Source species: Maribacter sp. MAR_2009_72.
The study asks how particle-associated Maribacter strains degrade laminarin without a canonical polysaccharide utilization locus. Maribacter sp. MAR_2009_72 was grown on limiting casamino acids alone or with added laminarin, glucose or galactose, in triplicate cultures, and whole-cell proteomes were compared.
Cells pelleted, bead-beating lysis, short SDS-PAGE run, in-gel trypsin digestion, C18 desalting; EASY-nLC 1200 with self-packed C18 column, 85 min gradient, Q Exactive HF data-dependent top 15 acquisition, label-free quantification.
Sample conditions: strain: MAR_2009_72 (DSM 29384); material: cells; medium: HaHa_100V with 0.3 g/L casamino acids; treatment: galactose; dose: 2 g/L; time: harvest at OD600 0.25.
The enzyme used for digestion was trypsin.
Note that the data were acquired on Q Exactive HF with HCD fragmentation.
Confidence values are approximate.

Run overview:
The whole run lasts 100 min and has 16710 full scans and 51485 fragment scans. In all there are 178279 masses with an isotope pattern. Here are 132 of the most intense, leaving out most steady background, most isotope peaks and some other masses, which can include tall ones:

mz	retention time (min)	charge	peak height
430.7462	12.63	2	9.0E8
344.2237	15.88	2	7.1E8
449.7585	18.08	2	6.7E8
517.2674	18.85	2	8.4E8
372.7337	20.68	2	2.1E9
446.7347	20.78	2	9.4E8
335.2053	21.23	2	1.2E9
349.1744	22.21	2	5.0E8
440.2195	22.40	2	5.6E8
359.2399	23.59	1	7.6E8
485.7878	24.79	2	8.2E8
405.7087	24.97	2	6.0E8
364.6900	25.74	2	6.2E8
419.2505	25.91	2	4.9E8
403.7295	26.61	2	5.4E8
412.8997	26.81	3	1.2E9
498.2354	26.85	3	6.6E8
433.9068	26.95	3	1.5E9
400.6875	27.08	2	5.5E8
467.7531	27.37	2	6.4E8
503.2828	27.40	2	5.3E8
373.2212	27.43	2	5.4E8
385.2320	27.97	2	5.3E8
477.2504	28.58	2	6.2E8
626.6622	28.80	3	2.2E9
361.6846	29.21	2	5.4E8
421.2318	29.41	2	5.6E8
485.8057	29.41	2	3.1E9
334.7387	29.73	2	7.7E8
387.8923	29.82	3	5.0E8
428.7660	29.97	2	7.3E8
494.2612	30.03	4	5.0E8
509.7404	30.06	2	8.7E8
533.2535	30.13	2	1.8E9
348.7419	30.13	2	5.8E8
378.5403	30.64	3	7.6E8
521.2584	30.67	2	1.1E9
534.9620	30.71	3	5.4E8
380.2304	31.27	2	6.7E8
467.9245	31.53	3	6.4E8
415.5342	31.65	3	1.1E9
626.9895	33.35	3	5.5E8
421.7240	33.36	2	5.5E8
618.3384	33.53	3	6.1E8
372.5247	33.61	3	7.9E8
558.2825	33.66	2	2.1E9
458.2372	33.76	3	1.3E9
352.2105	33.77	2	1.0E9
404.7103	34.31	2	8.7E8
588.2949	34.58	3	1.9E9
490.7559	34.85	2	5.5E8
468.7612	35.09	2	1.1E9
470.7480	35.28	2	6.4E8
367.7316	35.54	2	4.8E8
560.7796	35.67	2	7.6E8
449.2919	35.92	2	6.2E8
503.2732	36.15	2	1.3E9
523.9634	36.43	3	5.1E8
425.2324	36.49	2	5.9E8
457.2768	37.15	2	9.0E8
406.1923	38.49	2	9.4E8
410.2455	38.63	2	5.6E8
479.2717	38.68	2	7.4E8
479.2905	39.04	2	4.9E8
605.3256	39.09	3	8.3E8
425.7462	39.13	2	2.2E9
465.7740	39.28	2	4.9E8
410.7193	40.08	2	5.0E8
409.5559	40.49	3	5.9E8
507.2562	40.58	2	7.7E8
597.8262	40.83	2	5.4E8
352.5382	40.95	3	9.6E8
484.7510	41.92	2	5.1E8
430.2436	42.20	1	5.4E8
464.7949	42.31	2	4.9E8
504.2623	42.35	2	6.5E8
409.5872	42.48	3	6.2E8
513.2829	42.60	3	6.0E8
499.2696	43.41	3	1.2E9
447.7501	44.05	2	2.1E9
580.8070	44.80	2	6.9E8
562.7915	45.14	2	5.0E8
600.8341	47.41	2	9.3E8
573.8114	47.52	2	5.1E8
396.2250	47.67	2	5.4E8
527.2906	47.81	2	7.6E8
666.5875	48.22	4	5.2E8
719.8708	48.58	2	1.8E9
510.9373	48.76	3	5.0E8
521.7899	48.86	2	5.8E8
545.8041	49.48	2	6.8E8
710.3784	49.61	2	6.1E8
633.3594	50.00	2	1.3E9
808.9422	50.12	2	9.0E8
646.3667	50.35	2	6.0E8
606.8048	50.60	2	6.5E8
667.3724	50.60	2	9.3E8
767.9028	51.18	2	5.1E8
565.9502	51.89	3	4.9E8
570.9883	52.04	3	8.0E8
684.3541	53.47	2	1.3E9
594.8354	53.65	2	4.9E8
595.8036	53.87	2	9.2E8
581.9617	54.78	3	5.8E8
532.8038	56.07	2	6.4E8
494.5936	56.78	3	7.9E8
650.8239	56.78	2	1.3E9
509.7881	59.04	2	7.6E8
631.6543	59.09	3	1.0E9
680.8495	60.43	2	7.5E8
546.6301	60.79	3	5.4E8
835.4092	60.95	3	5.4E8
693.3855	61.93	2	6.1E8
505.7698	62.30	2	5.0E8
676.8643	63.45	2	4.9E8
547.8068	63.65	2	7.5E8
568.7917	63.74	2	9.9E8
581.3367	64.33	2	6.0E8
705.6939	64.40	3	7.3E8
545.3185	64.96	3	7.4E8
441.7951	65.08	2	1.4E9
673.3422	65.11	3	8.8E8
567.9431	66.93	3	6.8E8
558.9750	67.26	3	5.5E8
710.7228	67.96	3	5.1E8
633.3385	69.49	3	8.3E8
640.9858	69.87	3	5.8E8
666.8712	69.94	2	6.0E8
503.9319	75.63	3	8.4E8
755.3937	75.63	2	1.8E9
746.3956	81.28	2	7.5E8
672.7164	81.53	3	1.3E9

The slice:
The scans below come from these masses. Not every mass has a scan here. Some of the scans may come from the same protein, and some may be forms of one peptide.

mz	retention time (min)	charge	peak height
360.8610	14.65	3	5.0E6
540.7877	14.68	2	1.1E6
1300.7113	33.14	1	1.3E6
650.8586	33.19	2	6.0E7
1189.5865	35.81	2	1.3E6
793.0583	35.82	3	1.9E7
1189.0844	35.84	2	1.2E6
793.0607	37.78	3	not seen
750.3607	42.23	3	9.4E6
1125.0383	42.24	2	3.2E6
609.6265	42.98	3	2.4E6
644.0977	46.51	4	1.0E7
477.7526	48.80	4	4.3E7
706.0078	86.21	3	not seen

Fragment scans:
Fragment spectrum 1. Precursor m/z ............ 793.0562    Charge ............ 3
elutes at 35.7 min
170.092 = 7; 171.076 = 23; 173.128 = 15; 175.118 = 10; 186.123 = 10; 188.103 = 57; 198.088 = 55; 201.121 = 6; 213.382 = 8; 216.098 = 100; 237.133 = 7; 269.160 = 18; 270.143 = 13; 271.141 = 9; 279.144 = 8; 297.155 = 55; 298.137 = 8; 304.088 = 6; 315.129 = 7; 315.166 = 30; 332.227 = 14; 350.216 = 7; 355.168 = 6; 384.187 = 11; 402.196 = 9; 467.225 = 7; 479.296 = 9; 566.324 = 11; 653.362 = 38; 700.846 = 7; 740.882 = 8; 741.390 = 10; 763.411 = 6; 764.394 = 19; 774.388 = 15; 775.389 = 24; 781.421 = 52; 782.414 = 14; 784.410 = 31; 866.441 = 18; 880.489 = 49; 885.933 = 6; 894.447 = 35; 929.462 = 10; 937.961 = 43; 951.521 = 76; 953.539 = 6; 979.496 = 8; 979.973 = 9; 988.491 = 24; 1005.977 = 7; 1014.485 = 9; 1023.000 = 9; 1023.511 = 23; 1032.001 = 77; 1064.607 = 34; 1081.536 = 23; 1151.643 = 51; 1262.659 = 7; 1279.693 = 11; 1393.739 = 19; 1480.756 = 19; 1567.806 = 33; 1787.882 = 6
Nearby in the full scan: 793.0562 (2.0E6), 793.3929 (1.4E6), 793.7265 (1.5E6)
Annotation:
- 332.227: y3 +GKK
- 479.296: y4 +F
- 566.324: y5 +S
- 653.362: y6 +S
- 781.421: y7 +Q
- 880.489: y8 +V
- 951.521: y9 +A
- 1064.607: y10 +L
- 1151.643: y11 +S
- 1279.693: y12 +Q
- 1393.739: y13 +N
- 1480.756: y14 +S
- 740.882: y14++
- 1567.806: y15 +S
- 784.410: y15++
- 1787.882: y17 +GY
- 894.447: y17++
- 937.961: y18++ +S
- 988.491: y19++ +T
- 1032.001: y20++ +S
- 1081.536: y21++ +V
- 216.098: b2 +NT
- 315.166: b3 +V
- 402.196: b4 +S
- 763.411: y7-H2O
- 764.394: y7-NH3
- 1262.659: y12-NH3
- 775.389: y15-H2O++
- 885.933: y17-NH3++
- 929.462: y18-NH3++
- 979.496: y19-H2O++
- 979.973: y19-NH3++
- 1023.000: y20-H2O++
- 198.088: b2-H2O
- 297.155: b3-H2O
- 298.137: b3-NH3
- 384.187: b4-H2O
- 188.103: a2
- 173.128: int(TV-CO)
- 186.123: int(GK)
- 201.121: int(TV)
- 741.390: y14++ M+1
- 1023.511: y20-H2O++ M+1
Peptide candidates: {"NTVSTSGYSSNQSLAVQSSFGKK": "99%"}

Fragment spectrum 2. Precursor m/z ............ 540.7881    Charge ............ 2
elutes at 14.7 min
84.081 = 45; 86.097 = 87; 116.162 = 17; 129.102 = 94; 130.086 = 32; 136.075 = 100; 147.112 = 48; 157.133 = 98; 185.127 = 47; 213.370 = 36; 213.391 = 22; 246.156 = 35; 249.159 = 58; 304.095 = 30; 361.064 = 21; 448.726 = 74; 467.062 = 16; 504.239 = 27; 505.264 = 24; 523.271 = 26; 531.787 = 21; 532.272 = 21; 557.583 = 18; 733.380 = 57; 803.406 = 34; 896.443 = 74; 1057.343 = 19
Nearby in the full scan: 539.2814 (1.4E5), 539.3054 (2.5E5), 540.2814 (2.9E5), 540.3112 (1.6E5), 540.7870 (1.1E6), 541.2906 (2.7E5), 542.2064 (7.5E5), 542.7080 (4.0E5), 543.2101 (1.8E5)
Annotation:
- 246.156: y2 +AR
- 504.239: y4 +EE
- 733.380: y6 +TK
- 896.443: y7 +Y
- 448.726: y7++
- 505.264: y8++ +I
- 185.127: b2 +AI
- 157.133: a2
- 532.272: precursor-NH3++
- 84.081: immonium K-NH3
- 86.097: immonium L/I
- 136.075: immonium Y
Peptide candidates: {"AIYTKEEAR": "98%"}

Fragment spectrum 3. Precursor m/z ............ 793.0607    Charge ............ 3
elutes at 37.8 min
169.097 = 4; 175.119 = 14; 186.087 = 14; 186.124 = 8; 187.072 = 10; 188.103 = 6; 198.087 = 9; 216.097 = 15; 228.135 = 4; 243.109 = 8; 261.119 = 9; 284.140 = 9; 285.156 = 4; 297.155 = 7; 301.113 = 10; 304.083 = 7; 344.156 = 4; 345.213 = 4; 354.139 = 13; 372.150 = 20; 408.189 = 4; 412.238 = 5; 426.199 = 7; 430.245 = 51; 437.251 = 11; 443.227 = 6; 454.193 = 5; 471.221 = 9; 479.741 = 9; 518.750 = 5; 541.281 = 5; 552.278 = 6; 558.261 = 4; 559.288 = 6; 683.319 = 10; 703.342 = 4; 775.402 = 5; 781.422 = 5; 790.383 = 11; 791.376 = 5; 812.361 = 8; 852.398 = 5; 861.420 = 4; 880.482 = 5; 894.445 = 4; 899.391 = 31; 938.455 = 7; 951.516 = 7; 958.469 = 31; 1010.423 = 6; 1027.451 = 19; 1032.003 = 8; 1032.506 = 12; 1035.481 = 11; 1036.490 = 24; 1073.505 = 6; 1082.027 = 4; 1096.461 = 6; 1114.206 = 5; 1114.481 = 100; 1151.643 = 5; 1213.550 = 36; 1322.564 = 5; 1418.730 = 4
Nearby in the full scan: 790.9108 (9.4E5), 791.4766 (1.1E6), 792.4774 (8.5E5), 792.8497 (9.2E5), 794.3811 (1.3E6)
Same precursor as scan 1, but 2 min later. The peaks in common include scan 1's b2, y7, y8, y9, y11, y17++ and y20++.
Annotation:
- 781.422: y7
- 880.482: y8 +V
- 951.516: y9 +A
- 1151.643: y11 +SL
- 894.445: y17++
- 1032.003: y20++ +STS
- 216.097: b2 +NT
- 775.402: y15-H2O++
- 198.087: b2-H2O
- 297.155: b3-H2O
- 188.103: a2
- 1032.506: y20++ M+1
Peptide candidates: {"NTVSTSGYSSNQSLAVQSSFGKK": "90%"}
Likely interfering peptide: ADGQVSQSEMDYVR [z=2] - y1 175.119, b2 187.072, b4 372.150, y3 437.251, b5 471.221, y4 552.278, y5 683.319, y6 812.361, y7 899.391, y8 1027.451, y9 1114.481, y10 1213.550

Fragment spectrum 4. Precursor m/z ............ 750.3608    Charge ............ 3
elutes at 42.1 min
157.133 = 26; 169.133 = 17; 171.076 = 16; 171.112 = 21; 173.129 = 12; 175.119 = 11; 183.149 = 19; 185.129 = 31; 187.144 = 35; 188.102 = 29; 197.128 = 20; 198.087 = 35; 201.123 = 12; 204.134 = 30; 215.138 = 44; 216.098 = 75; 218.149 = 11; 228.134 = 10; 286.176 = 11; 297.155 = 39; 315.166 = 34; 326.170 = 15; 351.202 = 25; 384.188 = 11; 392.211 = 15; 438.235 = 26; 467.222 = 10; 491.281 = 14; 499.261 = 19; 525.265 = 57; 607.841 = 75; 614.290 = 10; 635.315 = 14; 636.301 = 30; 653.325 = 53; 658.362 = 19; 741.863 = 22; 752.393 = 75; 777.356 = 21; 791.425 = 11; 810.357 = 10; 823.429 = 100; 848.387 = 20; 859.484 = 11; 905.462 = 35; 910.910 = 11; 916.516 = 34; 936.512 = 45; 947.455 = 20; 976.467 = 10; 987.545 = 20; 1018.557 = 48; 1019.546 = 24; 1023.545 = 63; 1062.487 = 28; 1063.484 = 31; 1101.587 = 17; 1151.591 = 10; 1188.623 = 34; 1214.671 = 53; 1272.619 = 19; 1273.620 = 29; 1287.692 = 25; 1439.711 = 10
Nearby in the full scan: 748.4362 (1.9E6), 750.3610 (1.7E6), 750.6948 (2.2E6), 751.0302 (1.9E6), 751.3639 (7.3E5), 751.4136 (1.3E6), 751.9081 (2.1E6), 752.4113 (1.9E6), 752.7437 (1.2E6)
Compared with scan 1, the neutral mass is about 128.09 Da lighter. The peaks in common include that scan's b2 and b3. Shifted by that mass: scan 1's y4 to 351.202 (y3 here), y5 to 438.235 (y4 here), y6 to 525.265 (y5 here), y7 to 653.325 (y6 here), y8 to 752.393 (y7 here).
Annotation:
- 204.134: y2 +GK
- 351.202: y3 +F
- 438.235: y4 +S
- 525.265: y5 +S
- 653.325: y6 +Q
- 752.393: y7 +V
- 823.429: y8 +A
- 936.512: y9 +L
- 1023.545: y10 +S
- 1439.711: y14
- 216.098: b2 +NT
- 315.166: b3 +V
- 810.357: b8
- 635.315: y6-H2O
- 636.301: y6-NH3
- 198.087: b2-H2O
- 297.155: b3-H2O
- 384.188: b4-H2O
- 188.102: a2
- 157.133: int(LA-CO)
- 171.112: int(AV)
- 173.129: int(TV-CO)
- 185.129: int(LA)
- 201.123: int(TV)
- 228.134: int(VQ)
Peptide candidates: {"NTVSTSGYSSNQSLAVQSSFGK": "99%"}

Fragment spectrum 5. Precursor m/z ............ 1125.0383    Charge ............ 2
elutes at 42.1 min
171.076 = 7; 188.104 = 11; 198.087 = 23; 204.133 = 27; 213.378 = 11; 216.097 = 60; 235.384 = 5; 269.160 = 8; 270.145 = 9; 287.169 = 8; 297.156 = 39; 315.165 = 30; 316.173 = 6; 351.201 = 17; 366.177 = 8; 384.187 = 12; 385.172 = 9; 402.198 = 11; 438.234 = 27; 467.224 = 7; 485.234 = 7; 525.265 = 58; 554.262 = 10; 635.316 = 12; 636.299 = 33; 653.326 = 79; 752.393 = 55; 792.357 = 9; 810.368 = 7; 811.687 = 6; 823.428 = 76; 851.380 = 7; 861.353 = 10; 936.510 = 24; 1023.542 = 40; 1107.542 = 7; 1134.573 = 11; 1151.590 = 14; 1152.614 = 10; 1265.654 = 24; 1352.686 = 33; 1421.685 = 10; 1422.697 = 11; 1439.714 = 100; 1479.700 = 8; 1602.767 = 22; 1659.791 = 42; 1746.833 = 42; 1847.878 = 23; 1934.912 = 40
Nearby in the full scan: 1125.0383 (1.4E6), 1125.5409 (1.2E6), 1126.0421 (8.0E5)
The same neutral mass as scan 4, in a different charge state and at about the same time. The peaks in common include scan 4's y4, y5, y6, y7, y8, y9, y10 and y14.
Annotation:
- 204.133: y2 +GK
- 351.201: y3 +F
- 438.234: y4 +S
- 525.265: y5 +S
- 653.326: y6 +Q
- 752.393: y7 +V
- 823.428: y8 +A
- 936.510: y9 +L
- 1023.542: y10 +S
- 1151.590: y11 +Q
- 1265.654: y12 +N
- 1352.686: y13 +S
- 1439.714: y14 +S
- 1602.767: y15 +Y
- 1659.791: y16 +G
- 1746.833: y17 +S
- 1847.878: y18 +T
- 1934.912: y19 +S
- 216.097: b2 +NT
- 315.165: b3 +V
- 402.198: b4 +S
- 810.368: b8
- 635.316: y6-H2O
- 636.299: y6-NH3
- 1134.573: y11-NH3
- 1421.685: y14-H2O
- 1422.697: y14-NH3
- 198.087: b2-H2O
- 297.156: b3-H2O
- 384.187: b4-H2O
- 385.172: b4-NH3
- 485.234: b5-H2O
- 792.357: b8-H2O
- 188.104: a2
- 287.169: a3
Peptide candidates: {"NTVSTSGYSSNQSLAVQSSFGK": "99%"}

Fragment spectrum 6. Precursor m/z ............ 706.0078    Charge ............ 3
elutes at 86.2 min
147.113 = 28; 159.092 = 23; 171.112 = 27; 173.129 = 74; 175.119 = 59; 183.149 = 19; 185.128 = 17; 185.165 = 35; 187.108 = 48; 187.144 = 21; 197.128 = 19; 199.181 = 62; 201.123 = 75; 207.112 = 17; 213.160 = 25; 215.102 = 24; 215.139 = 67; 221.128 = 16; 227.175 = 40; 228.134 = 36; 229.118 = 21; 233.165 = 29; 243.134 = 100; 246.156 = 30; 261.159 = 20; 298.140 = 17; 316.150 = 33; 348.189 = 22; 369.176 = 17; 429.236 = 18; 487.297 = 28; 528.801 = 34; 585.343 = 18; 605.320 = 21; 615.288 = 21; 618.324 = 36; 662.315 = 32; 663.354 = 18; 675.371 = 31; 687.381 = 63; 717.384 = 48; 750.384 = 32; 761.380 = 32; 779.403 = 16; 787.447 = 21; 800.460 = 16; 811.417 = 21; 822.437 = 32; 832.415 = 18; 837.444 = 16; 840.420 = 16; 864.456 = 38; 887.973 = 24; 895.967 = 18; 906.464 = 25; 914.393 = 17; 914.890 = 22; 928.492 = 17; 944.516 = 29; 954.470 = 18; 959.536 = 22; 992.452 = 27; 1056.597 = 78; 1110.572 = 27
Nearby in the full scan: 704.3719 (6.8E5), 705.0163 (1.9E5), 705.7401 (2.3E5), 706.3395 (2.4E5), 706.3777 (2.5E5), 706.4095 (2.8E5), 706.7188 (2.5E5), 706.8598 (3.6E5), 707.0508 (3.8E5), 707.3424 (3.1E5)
Annotation:
- 147.113: y1 +K
- 348.189: y3 +NS
- 663.354: y6 +AMI
- 750.384: y7 +S
- 954.470: y9 +GF
- 215.102: b2 +DV
- 316.150: b3 +T
- 662.315: b7
- 298.140: b3-H2O
- 369.176: b4-H2O
- 187.108: a2
Peptide candidates: {"DVTAAGFLNDSAGFSAMINSK": "90%"}

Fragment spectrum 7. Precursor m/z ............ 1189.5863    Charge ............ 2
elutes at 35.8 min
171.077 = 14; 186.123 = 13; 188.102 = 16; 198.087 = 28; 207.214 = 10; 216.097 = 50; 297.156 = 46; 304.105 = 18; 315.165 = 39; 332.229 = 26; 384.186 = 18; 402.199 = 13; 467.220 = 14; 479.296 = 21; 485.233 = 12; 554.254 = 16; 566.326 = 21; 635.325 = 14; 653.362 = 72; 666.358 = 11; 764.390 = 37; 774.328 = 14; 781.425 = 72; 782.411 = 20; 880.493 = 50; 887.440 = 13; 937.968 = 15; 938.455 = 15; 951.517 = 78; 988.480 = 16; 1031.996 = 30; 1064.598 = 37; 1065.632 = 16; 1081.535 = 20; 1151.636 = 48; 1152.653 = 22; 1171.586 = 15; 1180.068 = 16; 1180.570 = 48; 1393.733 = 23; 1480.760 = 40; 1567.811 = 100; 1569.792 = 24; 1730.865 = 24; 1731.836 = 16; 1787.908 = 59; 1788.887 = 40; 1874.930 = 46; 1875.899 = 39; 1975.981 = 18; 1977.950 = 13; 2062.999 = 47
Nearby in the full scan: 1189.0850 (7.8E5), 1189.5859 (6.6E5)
Annotation:
- 332.229: y3 +GKK
- 479.296: y4 +F
- 566.326: y5 +S
- 653.362: y6 +S
- 781.425: y7 +Q
- 880.493: y8 +V
- 951.517: y9 +A
- 1064.598: y10 +L
- 1151.636: y11 +S
- 1393.733: y13 +NQ
- 1480.760: y14 +S
- 1567.811: y15 +S
- 1730.865: y16 +Y
- 1787.908: y17 +G
- 1874.930: y18 +S
- 937.968: y18++
- 1975.981: y19 +T
- 988.480: y19++
- 2062.999: y20 +S
- 1031.996: y20++
- 1081.535: y21++ +V
- 216.097: b2 +NT
- 315.165: b3 +V
- 402.199: b4 +S
- 764.390: y7-NH3
- 198.087: b2-H2O
- 297.156: b3-H2O
- 384.186: b4-H2O
- 485.233: b5-H2O
- 188.102: a2
- 1180.068: precursor-H2O++
- 1180.570: precursor-NH3++
- 186.123: int(GK)
Peptide candidates: {"NTVSTSGYSSNQSLAVQSSFGKK at M+1": "99%"}

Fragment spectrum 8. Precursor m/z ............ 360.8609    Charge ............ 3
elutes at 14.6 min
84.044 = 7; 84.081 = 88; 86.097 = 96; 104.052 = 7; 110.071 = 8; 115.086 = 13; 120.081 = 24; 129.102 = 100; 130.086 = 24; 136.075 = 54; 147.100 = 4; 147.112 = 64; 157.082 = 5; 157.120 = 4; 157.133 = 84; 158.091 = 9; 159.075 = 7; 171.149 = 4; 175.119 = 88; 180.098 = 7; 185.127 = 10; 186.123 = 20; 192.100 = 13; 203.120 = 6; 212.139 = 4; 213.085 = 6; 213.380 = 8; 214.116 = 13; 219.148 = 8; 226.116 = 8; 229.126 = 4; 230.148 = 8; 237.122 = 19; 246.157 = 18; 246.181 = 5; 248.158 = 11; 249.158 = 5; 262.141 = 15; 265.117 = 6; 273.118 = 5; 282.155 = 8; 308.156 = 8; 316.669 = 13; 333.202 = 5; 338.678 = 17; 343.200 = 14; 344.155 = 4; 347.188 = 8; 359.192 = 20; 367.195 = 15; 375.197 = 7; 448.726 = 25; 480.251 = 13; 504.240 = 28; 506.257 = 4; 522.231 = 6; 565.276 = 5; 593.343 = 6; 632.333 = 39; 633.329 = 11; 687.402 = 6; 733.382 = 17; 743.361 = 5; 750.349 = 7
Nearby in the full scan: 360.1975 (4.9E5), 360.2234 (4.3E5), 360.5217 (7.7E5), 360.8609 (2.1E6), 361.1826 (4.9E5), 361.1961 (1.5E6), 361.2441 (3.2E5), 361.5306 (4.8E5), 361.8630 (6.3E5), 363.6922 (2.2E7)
The same neutral mass as scan 2, at another charge and at about the same time. Recurring here: scan 2's b2, y2, y4, y6 and y7++.
Annotation:
- 175.119: y1 +R
- 246.157: y2 +A
- 375.197: y3 +E
- 504.240: y4 +E
- 632.333: y5 +K
- 316.669: y5++
- 733.382: y6 +T
- 367.195: y6++
- 448.726: y7++ +Y
- 185.127: b2 +AI
- 158.091: y1-NH3
- 229.126: y2-NH3
- 308.156: y5-NH3++
- 157.133: a2
- 212.139: int(TK-H2O)
- 230.148: int(TK)
- 237.122: int(YT-CO)
- 265.117: int(YT)
- 359.192: int(TKE)
- 84.044: immonium E-H2O
- 84.081: immonium K-NH3
- 86.097: immonium L/I
- 136.075: immonium Y
Peptide candidates: {"AIYTKEEAR": "99%"}

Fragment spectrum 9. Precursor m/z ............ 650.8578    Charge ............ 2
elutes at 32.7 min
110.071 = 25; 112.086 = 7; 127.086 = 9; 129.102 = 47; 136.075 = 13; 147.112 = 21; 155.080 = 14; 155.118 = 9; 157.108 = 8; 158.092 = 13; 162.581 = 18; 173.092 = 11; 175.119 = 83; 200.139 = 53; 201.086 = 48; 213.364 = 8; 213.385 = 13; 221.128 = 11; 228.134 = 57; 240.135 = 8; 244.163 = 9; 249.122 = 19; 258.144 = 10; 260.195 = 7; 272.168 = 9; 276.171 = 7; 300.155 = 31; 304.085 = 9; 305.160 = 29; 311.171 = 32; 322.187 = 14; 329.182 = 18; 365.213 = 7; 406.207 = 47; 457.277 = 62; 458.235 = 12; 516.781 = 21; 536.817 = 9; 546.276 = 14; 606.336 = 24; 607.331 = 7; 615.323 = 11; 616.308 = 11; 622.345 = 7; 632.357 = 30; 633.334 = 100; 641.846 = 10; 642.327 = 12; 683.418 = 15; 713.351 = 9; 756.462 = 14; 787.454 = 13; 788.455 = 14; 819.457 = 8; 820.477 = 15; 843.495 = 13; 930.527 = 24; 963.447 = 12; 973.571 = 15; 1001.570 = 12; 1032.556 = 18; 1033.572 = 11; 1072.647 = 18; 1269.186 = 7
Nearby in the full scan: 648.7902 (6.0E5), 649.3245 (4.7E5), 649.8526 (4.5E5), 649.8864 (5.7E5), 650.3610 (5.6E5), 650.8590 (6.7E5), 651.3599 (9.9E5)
Annotation:
- 147.112: y1 +K
- 457.277: y5
- 756.462: y8 +SIV
- 843.495: y9 +S
- 930.527: y10 +S
- 1001.570: y11 +A
- 201.086: b2 +AE
- 300.155: b3 +V
- 129.102: y1-H2O
- 200.139: y2-H2O
- 606.336: y13-H2O++
- 173.092: a2
- 641.846: precursor-H2O++
- 240.135: int(PAA)
- 258.144: int(VAS)
- 311.171: int(PAAA)
Peptide candidates: {"AEVASSSIVPAAAK": "99%"}

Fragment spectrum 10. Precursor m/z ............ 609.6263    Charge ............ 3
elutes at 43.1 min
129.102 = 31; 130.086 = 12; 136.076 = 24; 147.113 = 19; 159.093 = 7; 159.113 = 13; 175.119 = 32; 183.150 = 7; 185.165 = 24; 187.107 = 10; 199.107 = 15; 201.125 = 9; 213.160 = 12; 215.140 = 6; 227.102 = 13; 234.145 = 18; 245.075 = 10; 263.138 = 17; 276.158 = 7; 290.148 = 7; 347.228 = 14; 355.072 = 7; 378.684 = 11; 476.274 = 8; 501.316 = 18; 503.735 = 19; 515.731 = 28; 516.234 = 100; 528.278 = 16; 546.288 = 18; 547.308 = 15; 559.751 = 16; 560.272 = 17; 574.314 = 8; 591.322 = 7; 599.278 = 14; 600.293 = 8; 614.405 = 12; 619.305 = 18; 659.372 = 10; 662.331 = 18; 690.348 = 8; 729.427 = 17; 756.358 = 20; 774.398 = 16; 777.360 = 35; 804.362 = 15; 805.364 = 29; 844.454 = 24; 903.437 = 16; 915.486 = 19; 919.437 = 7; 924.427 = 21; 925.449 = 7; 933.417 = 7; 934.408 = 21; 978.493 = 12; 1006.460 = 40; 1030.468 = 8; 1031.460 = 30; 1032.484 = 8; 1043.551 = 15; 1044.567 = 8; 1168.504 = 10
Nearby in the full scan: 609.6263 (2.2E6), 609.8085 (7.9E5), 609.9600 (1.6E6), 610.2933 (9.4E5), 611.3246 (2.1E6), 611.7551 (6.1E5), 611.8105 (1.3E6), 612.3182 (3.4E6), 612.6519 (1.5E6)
Annotation:
- 147.113: y1 +K
- 276.158: y2 +E
- 476.274: y4 +SL
- 547.308: y5 +A
- 662.331: y6 +D
- 777.360: y7 +D
- 924.427: y8 +F
- 1168.504: y10 +DE
- 546.288: b6
- 659.372: b7 +I
- 774.398: b8 +D
- 903.437: b9 +E
- 129.102: y1-H2O
- 130.086: y1-NH3
- 199.107: b2-NH3
- 528.278: b6-H2O
- 1032.484: b10-H2O
Peptide candidates: {"KSGTATIDEFDDASLEK": "99%"}

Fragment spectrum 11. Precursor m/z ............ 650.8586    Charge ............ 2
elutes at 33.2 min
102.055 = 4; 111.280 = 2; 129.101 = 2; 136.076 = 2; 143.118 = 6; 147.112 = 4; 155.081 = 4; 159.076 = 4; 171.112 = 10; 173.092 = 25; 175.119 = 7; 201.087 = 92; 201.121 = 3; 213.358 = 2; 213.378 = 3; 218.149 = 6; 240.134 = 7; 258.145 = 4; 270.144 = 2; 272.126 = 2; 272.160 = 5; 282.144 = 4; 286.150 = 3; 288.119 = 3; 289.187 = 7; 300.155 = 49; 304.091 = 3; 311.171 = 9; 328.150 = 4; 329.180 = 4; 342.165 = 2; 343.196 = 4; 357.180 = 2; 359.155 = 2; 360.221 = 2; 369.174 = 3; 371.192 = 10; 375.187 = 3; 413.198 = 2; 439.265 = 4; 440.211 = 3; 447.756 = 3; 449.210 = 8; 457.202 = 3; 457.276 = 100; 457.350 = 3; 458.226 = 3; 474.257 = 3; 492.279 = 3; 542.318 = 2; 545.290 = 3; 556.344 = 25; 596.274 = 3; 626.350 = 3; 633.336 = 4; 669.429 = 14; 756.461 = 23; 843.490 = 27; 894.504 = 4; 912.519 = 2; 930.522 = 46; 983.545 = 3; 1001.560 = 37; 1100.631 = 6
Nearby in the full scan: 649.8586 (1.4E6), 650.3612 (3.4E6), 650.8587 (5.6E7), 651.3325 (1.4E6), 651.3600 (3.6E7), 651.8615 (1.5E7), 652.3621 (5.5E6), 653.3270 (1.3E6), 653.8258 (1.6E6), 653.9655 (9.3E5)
The same precursor as scan 9. The peaks in common include that scan's b2, b3, y1, y5, y8, y9, y10 and y11.
Annotation:
- 147.112: y1 +K
- 218.149: y2 +A
- 289.187: y3 +A
- 360.221: y4 +A
- 457.276: y5 +P
- 556.344: y6 +V
- 669.429: y7 +I
- 756.461: y8 +S
- 843.490: y9 +S
- 930.522: y10 +S
- 1001.560: y11 +A
- 1100.631: y12 +V
- 201.087: b2 +AE
- 300.155: b3 +V
- 371.192: b4 +A
- 458.226: b5 +S
- 129.101: y1-H2O
- 201.121: y2-NH3
- 343.196: y4-NH3
- 912.519: y10-H2O
- 983.545: y11-H2O
- 492.279: y11-H2O++
- 282.144: b3-H2O
- 440.211: b5-H2O
- 173.092: a2
- 272.160: a3
- 143.118: int(VA-CO)
- 159.076: int(AS)
- 171.112: int(VA)
- 240.134: int(PAA)
- 258.145: int(VAS)
- 311.171: int(PAAA)
- 375.187: int(SSSI)
- 102.055: immonium E
Peptide candidates: {"AEVASSSIVPAAAK": "99%"}

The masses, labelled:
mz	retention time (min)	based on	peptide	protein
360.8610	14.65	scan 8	AIYTKEEAR	Predicted Zn-dependent protease or its inactivated homolog (A0A1H4U046)
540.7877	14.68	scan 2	AIYTKEEAR	Predicted Zn-dependent protease or its inactivated homolog (A0A1H4U046)
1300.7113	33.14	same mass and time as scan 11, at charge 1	AEVASSSIVPAAAK	Predicted Zn-dependent protease or its inactivated homolog (A0A1H4U046)
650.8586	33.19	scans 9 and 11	AEVASSSIVPAAAK	Predicted Zn-dependent protease or its inactivated homolog (A0A1H4U046)
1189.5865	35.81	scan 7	NTVSTSGYSSNQSLAVQSSFGKK at M+1	Predicted Zn-dependent protease or its inactivated homolog (A0A1H4U046)
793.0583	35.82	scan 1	NTVSTSGYSSNQSLAVQSSFGKK	Predicted Zn-dependent protease or its inactivated homolog (A0A1H4U046)
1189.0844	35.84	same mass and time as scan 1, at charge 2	NTVSTSGYSSNQSLAVQSSFGKK	Predicted Zn-dependent protease or its inactivated homolog (A0A1H4U046)
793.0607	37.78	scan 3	NTVSTSGYSSNQSLAVQSSFGKK	Predicted Zn-dependent protease or its inactivated homolog (A0A1H4U046)
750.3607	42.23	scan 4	NTVSTSGYSSNQSLAVQSSFGK	Predicted Zn-dependent protease or its inactivated homolog (A0A1H4U046)
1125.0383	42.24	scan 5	NTVSTSGYSSNQSLAVQSSFGK	Predicted Zn-dependent protease or its inactivated homolog (A0A1H4U046)
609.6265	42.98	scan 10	KSGTATIDEFDDASLEK	Predicted Zn-dependent protease or its inactivated homolog (A0A1H4U046)
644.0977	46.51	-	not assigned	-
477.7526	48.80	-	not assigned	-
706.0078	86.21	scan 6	DVTAAGFLNDSAGFSAMINSK	Predicted Zn-dependent protease or its inactivated homolog (A0A1H4U046)

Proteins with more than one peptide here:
- Scans 1, 2, 3, 4, 5, 6, 7, 8, 9, 10 and 11: 6 peptides of Predicted Zn-dependent protease or its inactivated homolog (SAMN05192540_3635, A0A1H4U046, Maribacter dokdonensis). These scans cover residues 2-10, 42-80 and 126-160 of its 438 residues.